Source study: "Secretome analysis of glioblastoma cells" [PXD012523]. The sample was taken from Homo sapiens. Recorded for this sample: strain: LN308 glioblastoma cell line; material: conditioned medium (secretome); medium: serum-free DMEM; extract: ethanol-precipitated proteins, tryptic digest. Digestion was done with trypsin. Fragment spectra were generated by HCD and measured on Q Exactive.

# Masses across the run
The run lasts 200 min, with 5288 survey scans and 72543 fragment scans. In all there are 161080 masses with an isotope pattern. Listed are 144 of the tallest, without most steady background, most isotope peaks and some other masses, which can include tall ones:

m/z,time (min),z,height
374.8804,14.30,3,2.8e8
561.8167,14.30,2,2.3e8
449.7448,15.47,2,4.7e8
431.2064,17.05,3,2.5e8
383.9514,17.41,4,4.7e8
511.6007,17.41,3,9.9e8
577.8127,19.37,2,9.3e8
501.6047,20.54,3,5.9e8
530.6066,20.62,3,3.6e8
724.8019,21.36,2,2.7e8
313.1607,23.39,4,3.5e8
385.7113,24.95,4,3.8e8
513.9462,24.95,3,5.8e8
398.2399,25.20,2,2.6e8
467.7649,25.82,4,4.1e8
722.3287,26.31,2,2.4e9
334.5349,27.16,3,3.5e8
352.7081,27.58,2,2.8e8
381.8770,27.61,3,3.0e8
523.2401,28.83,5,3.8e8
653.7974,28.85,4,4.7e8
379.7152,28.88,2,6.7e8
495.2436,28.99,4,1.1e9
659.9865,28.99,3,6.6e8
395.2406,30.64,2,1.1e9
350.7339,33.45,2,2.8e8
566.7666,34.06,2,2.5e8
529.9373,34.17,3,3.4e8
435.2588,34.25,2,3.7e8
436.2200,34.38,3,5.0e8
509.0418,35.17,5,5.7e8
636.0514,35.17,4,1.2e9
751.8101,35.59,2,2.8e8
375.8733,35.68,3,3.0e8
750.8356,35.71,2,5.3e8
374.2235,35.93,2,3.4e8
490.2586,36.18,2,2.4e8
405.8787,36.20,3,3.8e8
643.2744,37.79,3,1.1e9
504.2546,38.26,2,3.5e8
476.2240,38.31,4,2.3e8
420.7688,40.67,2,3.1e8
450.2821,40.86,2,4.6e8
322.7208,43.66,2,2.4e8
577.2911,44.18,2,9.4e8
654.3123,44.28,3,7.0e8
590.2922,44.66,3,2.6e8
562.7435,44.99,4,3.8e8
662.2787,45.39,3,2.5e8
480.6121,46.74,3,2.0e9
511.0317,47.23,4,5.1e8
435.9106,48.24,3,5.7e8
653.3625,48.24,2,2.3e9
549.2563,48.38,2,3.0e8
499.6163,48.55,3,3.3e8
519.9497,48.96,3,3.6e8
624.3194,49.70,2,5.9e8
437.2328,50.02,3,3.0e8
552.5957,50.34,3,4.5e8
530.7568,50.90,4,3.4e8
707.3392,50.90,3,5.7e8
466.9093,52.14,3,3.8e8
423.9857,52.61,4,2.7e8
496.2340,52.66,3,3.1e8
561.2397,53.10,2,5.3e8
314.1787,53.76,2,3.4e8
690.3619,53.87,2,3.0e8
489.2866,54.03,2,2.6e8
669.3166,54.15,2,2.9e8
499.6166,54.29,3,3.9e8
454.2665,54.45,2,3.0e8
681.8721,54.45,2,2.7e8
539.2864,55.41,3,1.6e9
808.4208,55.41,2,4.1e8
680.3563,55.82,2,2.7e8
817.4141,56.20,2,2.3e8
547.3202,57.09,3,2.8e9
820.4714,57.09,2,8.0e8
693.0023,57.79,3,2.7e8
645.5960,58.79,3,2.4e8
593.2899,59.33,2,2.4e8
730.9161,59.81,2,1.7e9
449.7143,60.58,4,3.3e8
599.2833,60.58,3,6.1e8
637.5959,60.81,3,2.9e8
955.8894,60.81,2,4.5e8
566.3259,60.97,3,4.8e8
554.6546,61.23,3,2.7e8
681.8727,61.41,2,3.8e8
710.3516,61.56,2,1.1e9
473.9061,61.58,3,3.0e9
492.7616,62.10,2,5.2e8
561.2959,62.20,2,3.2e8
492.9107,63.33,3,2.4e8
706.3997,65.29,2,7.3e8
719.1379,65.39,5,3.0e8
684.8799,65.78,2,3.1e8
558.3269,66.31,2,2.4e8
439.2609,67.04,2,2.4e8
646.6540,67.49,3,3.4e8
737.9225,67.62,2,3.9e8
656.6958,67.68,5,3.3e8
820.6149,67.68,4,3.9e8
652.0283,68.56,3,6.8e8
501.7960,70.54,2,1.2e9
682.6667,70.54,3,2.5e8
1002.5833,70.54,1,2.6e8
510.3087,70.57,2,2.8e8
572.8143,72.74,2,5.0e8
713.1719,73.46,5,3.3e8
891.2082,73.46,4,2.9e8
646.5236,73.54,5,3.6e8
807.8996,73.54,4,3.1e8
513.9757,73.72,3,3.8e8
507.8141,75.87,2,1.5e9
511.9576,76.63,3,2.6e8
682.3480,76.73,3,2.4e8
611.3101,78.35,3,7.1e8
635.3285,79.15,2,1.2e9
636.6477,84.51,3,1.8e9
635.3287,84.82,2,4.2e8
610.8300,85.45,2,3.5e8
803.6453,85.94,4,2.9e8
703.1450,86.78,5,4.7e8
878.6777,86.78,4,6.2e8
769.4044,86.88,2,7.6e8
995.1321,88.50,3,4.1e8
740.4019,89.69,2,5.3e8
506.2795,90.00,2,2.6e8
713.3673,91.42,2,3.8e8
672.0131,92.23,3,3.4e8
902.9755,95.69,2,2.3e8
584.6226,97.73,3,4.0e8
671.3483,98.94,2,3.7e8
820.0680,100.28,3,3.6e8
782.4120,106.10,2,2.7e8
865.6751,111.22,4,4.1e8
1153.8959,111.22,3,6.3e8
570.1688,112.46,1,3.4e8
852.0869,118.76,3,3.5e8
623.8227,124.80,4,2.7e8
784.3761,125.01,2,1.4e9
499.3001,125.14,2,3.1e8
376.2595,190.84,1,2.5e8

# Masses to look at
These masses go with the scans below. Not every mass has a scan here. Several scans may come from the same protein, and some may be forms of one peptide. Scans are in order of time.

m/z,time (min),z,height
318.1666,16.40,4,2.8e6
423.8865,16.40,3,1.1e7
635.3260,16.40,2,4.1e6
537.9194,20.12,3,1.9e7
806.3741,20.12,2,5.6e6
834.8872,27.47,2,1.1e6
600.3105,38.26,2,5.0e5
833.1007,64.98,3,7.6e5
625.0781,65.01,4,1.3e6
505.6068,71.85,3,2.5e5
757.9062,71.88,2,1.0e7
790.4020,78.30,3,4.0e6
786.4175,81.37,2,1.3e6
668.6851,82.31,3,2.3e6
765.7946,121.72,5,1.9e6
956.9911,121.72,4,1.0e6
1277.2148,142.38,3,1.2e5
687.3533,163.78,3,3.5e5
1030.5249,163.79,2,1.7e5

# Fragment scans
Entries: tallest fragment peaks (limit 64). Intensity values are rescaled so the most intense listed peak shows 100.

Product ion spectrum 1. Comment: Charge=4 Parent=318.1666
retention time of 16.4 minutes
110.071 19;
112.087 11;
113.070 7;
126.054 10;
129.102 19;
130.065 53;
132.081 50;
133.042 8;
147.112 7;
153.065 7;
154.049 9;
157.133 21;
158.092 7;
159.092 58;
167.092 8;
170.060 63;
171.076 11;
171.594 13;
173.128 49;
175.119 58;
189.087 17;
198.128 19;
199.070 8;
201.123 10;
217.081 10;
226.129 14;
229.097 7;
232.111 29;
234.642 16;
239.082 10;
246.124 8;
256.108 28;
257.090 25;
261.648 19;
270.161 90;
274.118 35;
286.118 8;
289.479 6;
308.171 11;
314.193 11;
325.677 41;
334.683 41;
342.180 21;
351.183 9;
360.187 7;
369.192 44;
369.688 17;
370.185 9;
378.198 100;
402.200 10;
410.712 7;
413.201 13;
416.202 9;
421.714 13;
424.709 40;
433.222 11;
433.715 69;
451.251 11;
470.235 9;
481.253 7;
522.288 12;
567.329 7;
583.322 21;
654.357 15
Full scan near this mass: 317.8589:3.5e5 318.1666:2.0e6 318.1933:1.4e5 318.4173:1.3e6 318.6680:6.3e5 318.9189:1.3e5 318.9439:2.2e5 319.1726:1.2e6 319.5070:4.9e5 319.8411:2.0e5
Fragment ions: 378.20 = y6++; 270.16 = y4++; 433.72 = y7-NH3++; 159.09 = Imm-W; 175.12 = y1; 173.13 = internal SL-CO; 369.19 = b3-H2O; 325.68 = y5-H2O++; 334.68 = y5++; 274.12 = b2; 256.11 = b2-H2O; 110.07 = Imm-H; 261.65 = y4-NH3++; 369.69 = y6-NH3++; 189.09 = internal SE-CO; 234.64 = y3++; 226.13 = y3-NH3++; 522.29 = y4-NH3; 433.22 = y7-H2O++; 451.25 = y3-NH3; 314.19 = y2-NH3; 112.09 = Imm-R-NH3; 201.12 = internal SL; 217.08 = internal SE; 246.12 = a2; 199.07 = internal SE-H2O; 158.09 = y1-NH3
Call: WSLQSEAHRR [99%]

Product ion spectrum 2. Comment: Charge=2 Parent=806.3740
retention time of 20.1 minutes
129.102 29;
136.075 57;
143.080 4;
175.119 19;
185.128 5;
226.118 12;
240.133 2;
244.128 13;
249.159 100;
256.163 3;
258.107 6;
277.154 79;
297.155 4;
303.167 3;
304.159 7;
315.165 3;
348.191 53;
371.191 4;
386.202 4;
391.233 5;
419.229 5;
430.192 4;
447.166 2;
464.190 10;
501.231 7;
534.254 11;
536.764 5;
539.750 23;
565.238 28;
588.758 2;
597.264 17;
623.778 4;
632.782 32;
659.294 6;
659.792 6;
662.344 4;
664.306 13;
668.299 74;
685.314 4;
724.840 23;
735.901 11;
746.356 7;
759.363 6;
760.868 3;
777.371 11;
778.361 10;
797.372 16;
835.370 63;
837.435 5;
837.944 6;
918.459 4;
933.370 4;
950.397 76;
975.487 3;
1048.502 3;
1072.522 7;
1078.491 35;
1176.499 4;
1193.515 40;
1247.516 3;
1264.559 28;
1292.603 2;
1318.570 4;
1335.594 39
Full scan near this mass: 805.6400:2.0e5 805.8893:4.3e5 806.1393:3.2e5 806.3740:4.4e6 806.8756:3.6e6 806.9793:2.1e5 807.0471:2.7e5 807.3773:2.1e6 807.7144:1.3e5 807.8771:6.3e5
Fragment ions: 249.16 = a2; 277.15 = b2; 950.40 = y8; 668.30 = y12++; 835.37 = y7; 136.08 = Imm-Y; 348.19 = b3; 1193.52 = y10; 1335.59 = y12; 1078.49 = y9; 632.78 = y11++; 1264.56 = y11; 565.24 = y4; 724.84 = y13++; 539.75 = y9++; 175.12 = y1; 597.26 = y10++; 797.37 = parent-H2O++; 244.13 = internal DK; 664.31 = y5; 534.25 = b5; 777.37 = b7; 464.19 = y3; 304.16 = y2; 659.79 = y12-NH3++; 759.36 = b7-H2O; 258.11 = internal AAD; 659.29 = y12-H2O++; 391.23 = a4; 419.23 = b4; 185.13 = internal LA; 386.20 = internal AADK; 1176.50 = y10-NH3; 662.34 = b6; 1318.57 = y12-NH3; 143.08 = internal AA; 933.37 = y8-NH3; 623.78 = y11-H2O++; 371.19 = internal LAAD; 430.19 = internal ADKD; 315.17 = internal ADK; 1247.52 = y11-NH3; 256.16 = internal LAA; 447.17 = y3-NH3
Call: YLAADKDGNVTC[Carbamidomethyl]ER [99%]

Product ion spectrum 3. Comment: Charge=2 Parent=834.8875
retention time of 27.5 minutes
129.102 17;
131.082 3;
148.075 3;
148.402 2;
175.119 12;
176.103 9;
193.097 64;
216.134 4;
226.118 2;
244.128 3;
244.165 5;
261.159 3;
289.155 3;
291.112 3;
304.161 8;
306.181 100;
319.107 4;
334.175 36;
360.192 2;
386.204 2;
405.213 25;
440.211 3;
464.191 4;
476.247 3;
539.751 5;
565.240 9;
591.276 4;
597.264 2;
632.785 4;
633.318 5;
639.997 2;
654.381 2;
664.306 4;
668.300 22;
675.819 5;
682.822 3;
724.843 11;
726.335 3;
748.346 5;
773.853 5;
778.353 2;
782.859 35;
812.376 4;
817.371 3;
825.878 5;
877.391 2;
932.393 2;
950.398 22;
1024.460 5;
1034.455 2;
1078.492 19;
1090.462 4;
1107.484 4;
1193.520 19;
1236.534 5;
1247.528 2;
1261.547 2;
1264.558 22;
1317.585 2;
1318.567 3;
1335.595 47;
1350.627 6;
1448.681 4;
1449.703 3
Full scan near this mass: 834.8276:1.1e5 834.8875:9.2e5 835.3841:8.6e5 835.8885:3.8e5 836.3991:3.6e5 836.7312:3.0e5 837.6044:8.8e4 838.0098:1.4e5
Against scan 2, this peptide measures about 57.03 Da heavier. Shared peaks include scan 2's y9++, y10, y10++, y11, y11++, y12, y12++ and y13++. Shifted by that mass: that scan's b2 to 334.18, b3 to 405.21, b4 to 476.25, b5 to 591.28.
Fragment ions: 306.18 = a2; 193.10 = a1; 1335.60 = y12; 334.18 = b2; 405.21 = b3; 668.30 = y12++; 950.40 = y8; 1264.56 = y11; 1078.49 = y9; 1193.52 = y10; 175.12 = y1; 724.84 = y13++; 565.24 = y4; 304.16 = y2; 539.75 = y9++; 825.88 = parent-H2O++; 591.28 = b5; 664.31 = y5; 632.79 = y11++; 216.13 = internal DK-CO; 464.19 = y3; 1448.68 = y13; 1318.57 = y12-NH3; 244.13 = internal DK; 817.37 = b7-NH3; 476.25 = b4; 597.26 = y10++; 778.35 = y6; 932.39 = y8-H2O; 1317.59 = y12-H2O; 386.20 = internal AADK; 1247.53 = y11-NH3
Call: [Carbamidomethyl]-YLAADKDGNVTC[Carbamidomethyl]ER [80%]

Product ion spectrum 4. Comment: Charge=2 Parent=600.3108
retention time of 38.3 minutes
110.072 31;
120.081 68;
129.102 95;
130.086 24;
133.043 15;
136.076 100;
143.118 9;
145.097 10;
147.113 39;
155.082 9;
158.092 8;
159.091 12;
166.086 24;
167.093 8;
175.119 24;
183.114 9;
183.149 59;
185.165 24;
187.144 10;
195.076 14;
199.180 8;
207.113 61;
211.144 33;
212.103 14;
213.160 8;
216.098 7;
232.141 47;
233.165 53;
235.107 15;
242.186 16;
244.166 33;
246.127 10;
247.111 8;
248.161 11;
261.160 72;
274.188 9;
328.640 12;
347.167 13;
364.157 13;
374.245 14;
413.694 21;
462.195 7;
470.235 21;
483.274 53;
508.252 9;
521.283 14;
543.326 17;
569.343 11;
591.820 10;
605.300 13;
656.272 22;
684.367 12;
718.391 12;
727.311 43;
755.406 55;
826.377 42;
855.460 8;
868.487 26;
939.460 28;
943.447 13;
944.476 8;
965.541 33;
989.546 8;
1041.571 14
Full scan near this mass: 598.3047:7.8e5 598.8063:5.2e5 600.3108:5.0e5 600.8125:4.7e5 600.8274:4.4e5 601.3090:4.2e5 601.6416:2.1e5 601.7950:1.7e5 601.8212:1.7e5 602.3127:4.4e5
Fragment ions: 261.16 = b2; 120.08 = Imm-F; 233.17 = a2; 232.14 = y2; 727.31 = y6; 826.38 = y7; 110.07 = Imm-H; 939.46 = y8; 175.12 = y1; 656.27 = y5; 413.69 = y7++; 470.24 = y8++; 374.25 = b3; 364.16 = y6++; 347.17 = y3; 328.64 = y5++; 158.09 = y1-NH3; 462.20 = y4
Call: FLIVAH[Carbamidomethyl]DDGR [75%]

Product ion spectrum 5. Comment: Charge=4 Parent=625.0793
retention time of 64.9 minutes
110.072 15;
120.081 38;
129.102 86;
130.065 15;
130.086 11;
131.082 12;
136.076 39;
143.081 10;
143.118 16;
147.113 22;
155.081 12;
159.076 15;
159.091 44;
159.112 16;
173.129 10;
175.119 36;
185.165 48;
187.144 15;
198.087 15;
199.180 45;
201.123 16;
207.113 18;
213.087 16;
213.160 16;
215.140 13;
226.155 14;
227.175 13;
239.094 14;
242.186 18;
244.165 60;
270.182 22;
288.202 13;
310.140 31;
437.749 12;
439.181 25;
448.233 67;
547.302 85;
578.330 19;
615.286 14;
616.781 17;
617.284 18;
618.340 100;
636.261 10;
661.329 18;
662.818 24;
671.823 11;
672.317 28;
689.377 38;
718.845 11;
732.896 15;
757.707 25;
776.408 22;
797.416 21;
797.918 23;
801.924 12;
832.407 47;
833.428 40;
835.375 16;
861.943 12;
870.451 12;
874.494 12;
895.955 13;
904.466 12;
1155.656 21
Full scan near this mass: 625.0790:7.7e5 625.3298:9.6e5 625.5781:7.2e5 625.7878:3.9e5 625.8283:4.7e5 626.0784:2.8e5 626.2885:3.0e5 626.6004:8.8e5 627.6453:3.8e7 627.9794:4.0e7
Fragment ions: 618.34 = y5; 129.10 = b2++; 547.30 = y4; 448.23 = y3; 159.09 = Imm-W; 833.43 = y8; 689.38 = y6; 175.12 = y1; 310.14 = internal PPD; 439.18 = internal PPDE; 662.82 = y13-H2O++; 797.92 = b13++ iso1; 776.41 = y7; 1155.66 = b9; 797.42 = b13++; 578.33 = b9++; 213.09 = internal PD; 159.08 = internal SA; 732.90 = b12++; 187.14 = internal TL-CO; 895.96 = b16-H2O++; 215.14 = internal TL; 288.20 = y2; 904.47 = y9; 131.08 = internal SA-CO; 671.82 = y13++; 143.08 = internal AA
Call: KKQIWTLEQPPDEAGSAAVC[Carbamidomethyl]LR [99%]

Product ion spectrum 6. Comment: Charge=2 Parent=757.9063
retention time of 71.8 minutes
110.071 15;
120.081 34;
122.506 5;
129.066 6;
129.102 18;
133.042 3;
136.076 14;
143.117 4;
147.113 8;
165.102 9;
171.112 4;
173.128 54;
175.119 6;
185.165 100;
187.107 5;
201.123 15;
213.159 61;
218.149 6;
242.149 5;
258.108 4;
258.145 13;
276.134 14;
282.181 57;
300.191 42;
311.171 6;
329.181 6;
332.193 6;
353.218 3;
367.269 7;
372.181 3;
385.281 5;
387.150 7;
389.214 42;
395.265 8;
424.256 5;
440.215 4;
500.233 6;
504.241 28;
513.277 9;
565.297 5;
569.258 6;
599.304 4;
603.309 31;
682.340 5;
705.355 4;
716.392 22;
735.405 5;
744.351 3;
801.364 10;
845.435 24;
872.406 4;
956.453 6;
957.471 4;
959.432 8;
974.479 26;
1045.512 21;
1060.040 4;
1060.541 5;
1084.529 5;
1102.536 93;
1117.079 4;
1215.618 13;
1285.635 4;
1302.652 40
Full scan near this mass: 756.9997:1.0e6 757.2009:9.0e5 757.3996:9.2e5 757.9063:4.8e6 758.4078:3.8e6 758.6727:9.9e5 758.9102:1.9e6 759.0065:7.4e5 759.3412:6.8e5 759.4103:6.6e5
Fragment ions: 185.17 = a2; 1102.54 = y11; 213.16 = b2; 282.18 = b3-H2O; 300.19 = b3; 389.21 = y4; 1302.65 = y13; 603.31 = y6; 504.24 = y5; 974.48 = y9; 845.44 = y8; 716.39 = y7; 1045.51 = y10; 129.10 = y1-H2O; 201.12 = y2-NH3; 1215.62 = y12; 258.15 = internal SIG; 147.11 = y1; 395.27 = b4-H2O; 387.15 = internal GAEE; 329.18 = internal SIGA; 218.15 = y2; 129.07 = internal GA; 332.19 = y3; 242.15 = internal IGA; 187.11 = internal VS; 1084.53 = y11-H2O; 258.11 = internal GAE; 1285.64 = y13-NH3; 599.30 = y12-H2O++; 171.11 = internal IG; 143.12 = internal IG-CO
Call: LVSIGAEEIVDGNAK [99%]
Likely interfering peptide: INNC[Carbamidomethyl]KFDEFFSAGC[Carbamidomethyl]APGSPR [z=3] - 175.12 = y1; 513.28 = y5; 801.36 = y8; 872.41 = y9; 959.43 = y10

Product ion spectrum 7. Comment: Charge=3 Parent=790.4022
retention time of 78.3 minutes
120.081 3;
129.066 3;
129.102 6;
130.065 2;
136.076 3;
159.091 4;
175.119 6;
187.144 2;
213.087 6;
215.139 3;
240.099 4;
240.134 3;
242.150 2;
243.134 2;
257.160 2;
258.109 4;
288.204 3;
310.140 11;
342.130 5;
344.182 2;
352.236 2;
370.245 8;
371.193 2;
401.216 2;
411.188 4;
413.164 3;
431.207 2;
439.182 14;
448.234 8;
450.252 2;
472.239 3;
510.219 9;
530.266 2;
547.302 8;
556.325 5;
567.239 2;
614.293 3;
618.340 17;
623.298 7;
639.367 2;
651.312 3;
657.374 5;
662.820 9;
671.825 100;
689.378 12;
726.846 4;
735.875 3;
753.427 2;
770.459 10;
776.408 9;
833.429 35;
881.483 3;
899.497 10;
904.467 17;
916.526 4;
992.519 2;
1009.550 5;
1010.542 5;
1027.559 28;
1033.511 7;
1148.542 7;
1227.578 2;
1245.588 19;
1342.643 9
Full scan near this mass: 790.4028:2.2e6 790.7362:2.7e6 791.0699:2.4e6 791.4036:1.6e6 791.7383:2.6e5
Relative to scan 5, the neutral mass is about 128.10 Da lighter. Shared peaks include that scan's y3, y4, y5, y6, y7, y8, y9 and y13++. Moved by the same mass: that scan's b9 to 1027.56 (b8 here).
Fragment ions: 671.83 = y13++; 833.43 = y8; 1027.56 = b8; 1245.59 = y12; 618.34 = y5; 904.47 = y9; 439.18 = internal PPDE; 689.38 = y6; 310.14 = internal PPD; 899.50 = b7; 770.46 = b6; 510.22 = internal PPDEA; 1342.64 = y13; 776.41 = y7; 662.82 = y13-H2O++; 547.30 = y4; 448.23 = y3; 370.25 = b3; 623.30 = y12++; 1033.51 = y10; 1148.54 = y11; 175.12 = y1; 213.09 = internal PD; 556.33 = b4; 342.13 = internal PDE; 657.37 = b5; 1009.55 = b8-H2O; 258.11 = internal EQ; 159.09 = Imm-W; 726.85 = y14-H2O++; 240.10 = internal EQ-H2O; 215.14 = internal TL; 472.24 = internal TLEQ; 881.48 = b7-H2O; 413.16 = internal PDEA; 129.07 = internal AG; 614.29 = y12-H2O++; 240.13 = b2-NH3; 288.20 = y2; 242.15 = internal QI; 567.24 = internal PPDEAG; 639.37 = b5-H2O; 243.13 = internal LE; 257.16 = b2; 187.14 = internal TL-CO; 371.19 = internal LEQ; 431.21 = y3-NH3; 344.18 = internal TLE; 1227.58 = y12-H2O; 352.24 = b3-H2O; 401.22 = internal IWT; 753.43 = b6-NH3; 450.25 = b7++
Call: KQIWTLEQPPDEAGSAAVC[Carbamidomethyl]LR [99%]

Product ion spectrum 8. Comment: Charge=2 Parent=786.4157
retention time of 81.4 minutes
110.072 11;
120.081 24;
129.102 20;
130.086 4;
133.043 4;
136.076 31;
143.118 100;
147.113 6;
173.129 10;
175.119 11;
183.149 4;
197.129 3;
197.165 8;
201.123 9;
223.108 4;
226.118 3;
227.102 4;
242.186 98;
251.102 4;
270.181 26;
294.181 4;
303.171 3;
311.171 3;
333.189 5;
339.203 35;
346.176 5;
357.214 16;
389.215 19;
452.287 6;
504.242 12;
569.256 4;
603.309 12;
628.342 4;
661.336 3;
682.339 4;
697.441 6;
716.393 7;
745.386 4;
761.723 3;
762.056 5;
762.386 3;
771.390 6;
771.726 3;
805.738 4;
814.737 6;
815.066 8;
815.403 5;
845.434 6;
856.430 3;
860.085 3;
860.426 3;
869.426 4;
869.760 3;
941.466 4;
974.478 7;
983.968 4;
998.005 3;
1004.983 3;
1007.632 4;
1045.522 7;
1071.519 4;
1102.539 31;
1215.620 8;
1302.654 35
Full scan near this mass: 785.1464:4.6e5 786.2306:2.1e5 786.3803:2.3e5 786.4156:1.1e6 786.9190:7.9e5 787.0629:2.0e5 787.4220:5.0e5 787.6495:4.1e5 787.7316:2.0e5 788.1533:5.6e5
Relative to scan 6, this peptide measures about 57.02 Da heavier. Recurring here: that scan's y6, y7, y8, y9, y10, y11, y12 and y13. Moved by the same mass: that scan's b2 to 270.18, b3 to 357.21.
Fragment ions: 143.12 = a1; 242.19 = a2; 339.20 = b3-H2O; 1302.65 = y13; 1102.54 = y11; 270.18 = b2; 129.10 = y1-H2O; 389.22 = y4; 357.21 = b3; 504.24 = y5; 603.31 = y6; 201.12 = y2-NH3; 1215.62 = y12; 974.48 = y9; 1045.52 = y10; 716.39 = y7; 845.43 = y8; 147.11 = y1; 452.29 = b4-H2O; 130.09 = y1-NH3
Call: [Carbamidomethyl]-LVSIGAEEIVDGNAK [65%]

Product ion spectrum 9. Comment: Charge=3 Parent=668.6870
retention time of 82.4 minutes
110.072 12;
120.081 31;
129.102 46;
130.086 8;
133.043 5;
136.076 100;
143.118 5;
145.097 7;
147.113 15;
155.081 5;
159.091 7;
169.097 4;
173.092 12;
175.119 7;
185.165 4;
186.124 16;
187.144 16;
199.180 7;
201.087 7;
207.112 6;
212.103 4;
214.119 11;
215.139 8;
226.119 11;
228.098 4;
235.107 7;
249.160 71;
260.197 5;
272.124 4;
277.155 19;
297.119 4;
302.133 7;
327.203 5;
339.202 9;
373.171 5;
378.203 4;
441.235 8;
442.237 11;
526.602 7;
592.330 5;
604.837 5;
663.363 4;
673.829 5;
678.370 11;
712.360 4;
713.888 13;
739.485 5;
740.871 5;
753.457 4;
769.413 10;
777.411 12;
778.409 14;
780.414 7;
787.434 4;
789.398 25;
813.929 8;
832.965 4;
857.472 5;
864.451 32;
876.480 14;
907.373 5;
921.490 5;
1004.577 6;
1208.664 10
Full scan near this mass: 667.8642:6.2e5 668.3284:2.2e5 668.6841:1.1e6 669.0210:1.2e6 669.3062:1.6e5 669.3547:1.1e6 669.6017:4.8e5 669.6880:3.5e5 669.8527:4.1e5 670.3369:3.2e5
Fragment ions: 136.08 = Imm-Y; 249.16 = a2; 129.10 = y1-H2O; 864.45 = y17++; 120.08 = Imm-F; 277.16 = b2; 187.14 = internal LT-CO; 186.12 = internal VN-CO; 147.11 = y1; 778.41 = y15++; 876.48 = y9; 713.89 = y14++; 173.09 = internal TA; 777.41 = y8; 214.12 = internal VN; 678.37 = y13++; 1208.66 = y12; 130.09 = y1-NH3; 215.14 = internal LT; 813.93 = y16++; 302.13 = internal TAE; 145.10 = internal TA-CO; 201.09 = internal AE; 1004.58 = y10; 373.17 = internal TAEA; 155.08 = internal TA-H2O; 604.84 = y12++; 260.20 = y2; 592.33 = y6; 663.36 = y7; 272.12 = internal AEA; 378.20 = b3
Call: YLTAEAFGFKVNASASSLK [99%]

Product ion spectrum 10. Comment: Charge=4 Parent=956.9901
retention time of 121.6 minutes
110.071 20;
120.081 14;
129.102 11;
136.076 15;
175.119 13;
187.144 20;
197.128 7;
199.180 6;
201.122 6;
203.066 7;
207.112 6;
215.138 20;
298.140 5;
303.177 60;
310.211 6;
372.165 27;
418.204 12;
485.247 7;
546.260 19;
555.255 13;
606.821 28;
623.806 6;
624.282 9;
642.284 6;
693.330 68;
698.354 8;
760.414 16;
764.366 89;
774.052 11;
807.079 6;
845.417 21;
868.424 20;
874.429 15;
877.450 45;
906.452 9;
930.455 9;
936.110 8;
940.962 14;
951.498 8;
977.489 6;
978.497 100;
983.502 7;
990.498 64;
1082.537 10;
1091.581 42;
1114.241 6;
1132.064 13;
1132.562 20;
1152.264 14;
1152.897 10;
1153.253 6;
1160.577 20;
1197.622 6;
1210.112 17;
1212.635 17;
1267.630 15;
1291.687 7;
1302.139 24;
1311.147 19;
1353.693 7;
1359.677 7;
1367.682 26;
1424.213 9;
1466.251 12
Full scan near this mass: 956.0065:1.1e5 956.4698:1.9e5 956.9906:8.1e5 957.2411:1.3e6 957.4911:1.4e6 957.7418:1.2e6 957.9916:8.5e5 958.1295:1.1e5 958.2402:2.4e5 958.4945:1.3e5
Fragment ions: 978.50 = y8; 764.37 = y6; 693.33 = y5; 990.50 = b18++; 303.18 = y2; 877.45 = y7; 1091.58 = y9; 372.17 = b3; 1367.68 = b25++; 1302.14 = b24-H2O++; 845.42 = b23+++; 215.14 = internal IT; 187.14 = internal IT-CO; 110.07 = Imm-H; 1160.58 = b21++; 1132.56 = b20++ iso1; 546.26 = y4; 1311.15 = b24++; 1210.11 = b22++; 874.43 = b24+++; 136.08 = Imm-Y; 1267.63 = b23++; 940.96 = b17++; 120.08 = Imm-F; 1132.06 = b20++; 175.12 = y1; 555.26 = internal PWGVD; 418.20 = y3; 774.05 = b21+++; 1082.54 = b10; 1424.21 = b26++; 698.35 = b13++; 983.50 = b27+++; 485.25 = b4; 197.13 = internal VP; 1291.69 = y11; 203.07 = internal DS; 642.28 = internal PWGVDS; 1197.62 = y32+++; 1114.24 = y30+++; 807.08 = b22+++; 207.11 = a2; 201.12 = internal LS
Call: YAHLSARPADEIAVDRDVPWGVDSLITLAFQDQR [99%]

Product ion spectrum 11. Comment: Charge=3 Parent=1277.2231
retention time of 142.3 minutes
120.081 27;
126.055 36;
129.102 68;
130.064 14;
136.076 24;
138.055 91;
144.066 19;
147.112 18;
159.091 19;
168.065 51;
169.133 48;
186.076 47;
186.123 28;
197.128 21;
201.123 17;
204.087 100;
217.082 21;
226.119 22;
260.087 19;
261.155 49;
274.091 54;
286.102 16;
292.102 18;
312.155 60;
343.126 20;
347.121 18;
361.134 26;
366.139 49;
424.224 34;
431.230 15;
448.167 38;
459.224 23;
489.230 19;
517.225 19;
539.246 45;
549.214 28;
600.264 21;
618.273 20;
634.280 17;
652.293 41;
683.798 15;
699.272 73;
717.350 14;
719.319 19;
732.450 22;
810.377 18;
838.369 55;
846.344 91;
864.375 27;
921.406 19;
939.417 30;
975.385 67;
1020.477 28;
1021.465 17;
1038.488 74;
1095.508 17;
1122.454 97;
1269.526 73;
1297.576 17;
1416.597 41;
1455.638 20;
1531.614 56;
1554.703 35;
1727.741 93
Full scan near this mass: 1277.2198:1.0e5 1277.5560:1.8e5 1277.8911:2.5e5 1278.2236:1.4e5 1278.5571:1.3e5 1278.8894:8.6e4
Fragment ions: 1122.45 = y8; 1727.74 = y13; 846.34 = y6; 1038.49 = b9; 1269.53 = y9; 699.27 = y5; 129.10 = y1-H2O; 975.39 = y7; 312.16 = internal PVD; 1531.61 = y11; 838.37 = b7; 261.16 = y2; 169.13 = internal PV-CO; 539.25 = y4; 1416.60 = y10; 652.29 = b6; 1554.70 = b15; 424.22 = y3; 939.42 = b8; 1020.48 = b9-H2O; 186.12 = internal GK; 864.38 = y13++; 120.08 = Imm-F; 361.13 = b4; 136.08 = Imm-Y; 459.22 = internal PVDF; 197.13 = internal PV; 217.08 = internal DT; 1455.64 = b14; 343.13 = b4-H2O; 719.32 = b14-H2O++; 489.23 = b5; 159.09 = Imm-W; 260.09 = internal GSD; 921.41 = b8-H2O; 347.12 = internal GSDS; 810.38 = a7; 147.11 = y1; 1095.51 = b10; 1297.58 = b12; 1021.47 = b9-NH3; 634.28 = b6-H2O; 201.12 = internal TV; 286.10 = b3-H2O; 683.80 = b13-H2O++
Call: DSTGKYWTVGSDSAVTSSGDTPVDFFFEFC[Carbamidomethyl]DYNK [99%]

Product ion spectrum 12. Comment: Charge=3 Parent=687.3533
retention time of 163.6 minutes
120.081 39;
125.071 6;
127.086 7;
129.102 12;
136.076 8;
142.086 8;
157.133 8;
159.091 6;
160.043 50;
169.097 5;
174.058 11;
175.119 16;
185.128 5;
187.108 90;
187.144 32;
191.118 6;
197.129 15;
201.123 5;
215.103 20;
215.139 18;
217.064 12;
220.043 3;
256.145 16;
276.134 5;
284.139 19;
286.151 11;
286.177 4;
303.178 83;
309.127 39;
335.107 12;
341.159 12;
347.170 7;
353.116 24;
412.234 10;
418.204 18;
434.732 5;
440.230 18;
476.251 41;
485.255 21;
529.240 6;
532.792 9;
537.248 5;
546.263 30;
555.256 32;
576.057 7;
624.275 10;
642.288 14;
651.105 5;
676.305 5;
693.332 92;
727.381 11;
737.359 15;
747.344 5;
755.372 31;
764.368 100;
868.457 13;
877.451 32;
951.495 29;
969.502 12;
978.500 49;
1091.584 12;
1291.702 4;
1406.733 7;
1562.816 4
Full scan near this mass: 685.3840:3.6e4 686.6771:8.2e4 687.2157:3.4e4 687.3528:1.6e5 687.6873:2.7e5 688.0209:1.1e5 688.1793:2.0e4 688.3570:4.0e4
Compared with scan 10, the neutral mass is about 1764.89 Da lighter. Recurring here: scan 10's y3, y4, y5, y6, y7, y8, y9 and y11.
Fragment ions: 764.37 = y6; 693.33 = y5; 187.11 = a2; 303.18 = y2; 978.50 = y8; 120.08 = Imm-F; 187.14 = internal IT-CO; 555.26 = b5; 877.45 = y7; 546.26 = y4; 215.10 = b2; 284.14 = internal PW; 418.20 = y3; 215.14 = internal IT; 440.23 = internal VPWG; 175.12 = y1; 256.15 = internal PW-CO; 197.13 = internal VP; 642.29 = internal PWGVDS; 341.16 = internal PWG; 1091.58 = y9; 286.15 = y2-NH3; 157.13 = internal LA-CO; 1406.73 = y12; 347.17 = y5++; 529.24 = y4-NH3; 159.09 = Imm-W; 276.13 = internal FQ; 201.12 = internal SL; 747.34 = y6-NH3; 185.13 = internal LA; 676.31 = y5-NH3; 537.25 = b5-H2O; 1562.82 = y14; 1291.70 = y11; 286.18 = internal TLA
Call: DVPWGVDSLITLAFQDQR [99%]

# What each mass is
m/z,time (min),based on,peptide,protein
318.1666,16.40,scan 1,WSLQSEAHRR,FSCN1
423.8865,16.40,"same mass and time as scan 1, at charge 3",WSLQSEAHRR,FSCN1
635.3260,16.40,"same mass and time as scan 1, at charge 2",WSLQSEAHRR,FSCN1
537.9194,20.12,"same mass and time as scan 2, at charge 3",YLAADKDGNVTC[Carbamidomethyl]ER,FSCN1
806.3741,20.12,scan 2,YLAADKDGNVTC[Carbamidomethyl]ER,FSCN1
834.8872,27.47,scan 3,[Carbamidomethyl]-YLAADKDGNVTC[Carbamidomethyl]ER (uncertain),"FSCN1, if the peptide is right"
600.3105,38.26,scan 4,FLIVAH[Carbamidomethyl]DDGR (uncertain),"FSCN1, if the peptide is right"
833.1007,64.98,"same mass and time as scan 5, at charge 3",KKQIWTLEQPPDEAGSAAVC[Carbamidomethyl]LR,FSCN1
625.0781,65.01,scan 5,KKQIWTLEQPPDEAGSAAVC[Carbamidomethyl]LR,FSCN1
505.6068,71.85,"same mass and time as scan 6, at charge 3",LVSIGAEEIVDGNAK,ACTN4
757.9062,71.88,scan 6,LVSIGAEEIVDGNAK,ACTN4
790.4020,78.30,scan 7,KQIWTLEQPPDEAGSAAVC[Carbamidomethyl]LR,FSCN1
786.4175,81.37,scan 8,[Carbamidomethyl]-LVSIGAEEIVDGNAK (uncertain),"ACTN4, if the peptide is right"
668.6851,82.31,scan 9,YLTAEAFGFKVNASASSLK,FSCN1
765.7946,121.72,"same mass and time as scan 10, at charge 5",YAHLSARPADEIAVDRDVPWGVDSLITLAFQDQR,FSCN1
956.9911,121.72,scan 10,YAHLSARPADEIAVDRDVPWGVDSLITLAFQDQR,FSCN1
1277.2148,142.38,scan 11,DSTGKYWTVGSDSAVTSSGDTPVDFFFEFC[Carbamidomethyl]DYNK,FSCN1
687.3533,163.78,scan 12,DVPWGVDSLITLAFQDQR,FSCN1
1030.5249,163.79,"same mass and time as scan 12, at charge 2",DVPWGVDSLITLAFQDQR,FSCN1

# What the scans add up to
- Scans 1, 2, 5, 7, 9, 10, 11 and 12: 8 peptides of Fascin (FSCN1, Q16658). These scans cover residues 23-63, 69-82, 101-110, 152-185 and 427-460 of its 493 residues. Scans 3 and 4 may belong here too.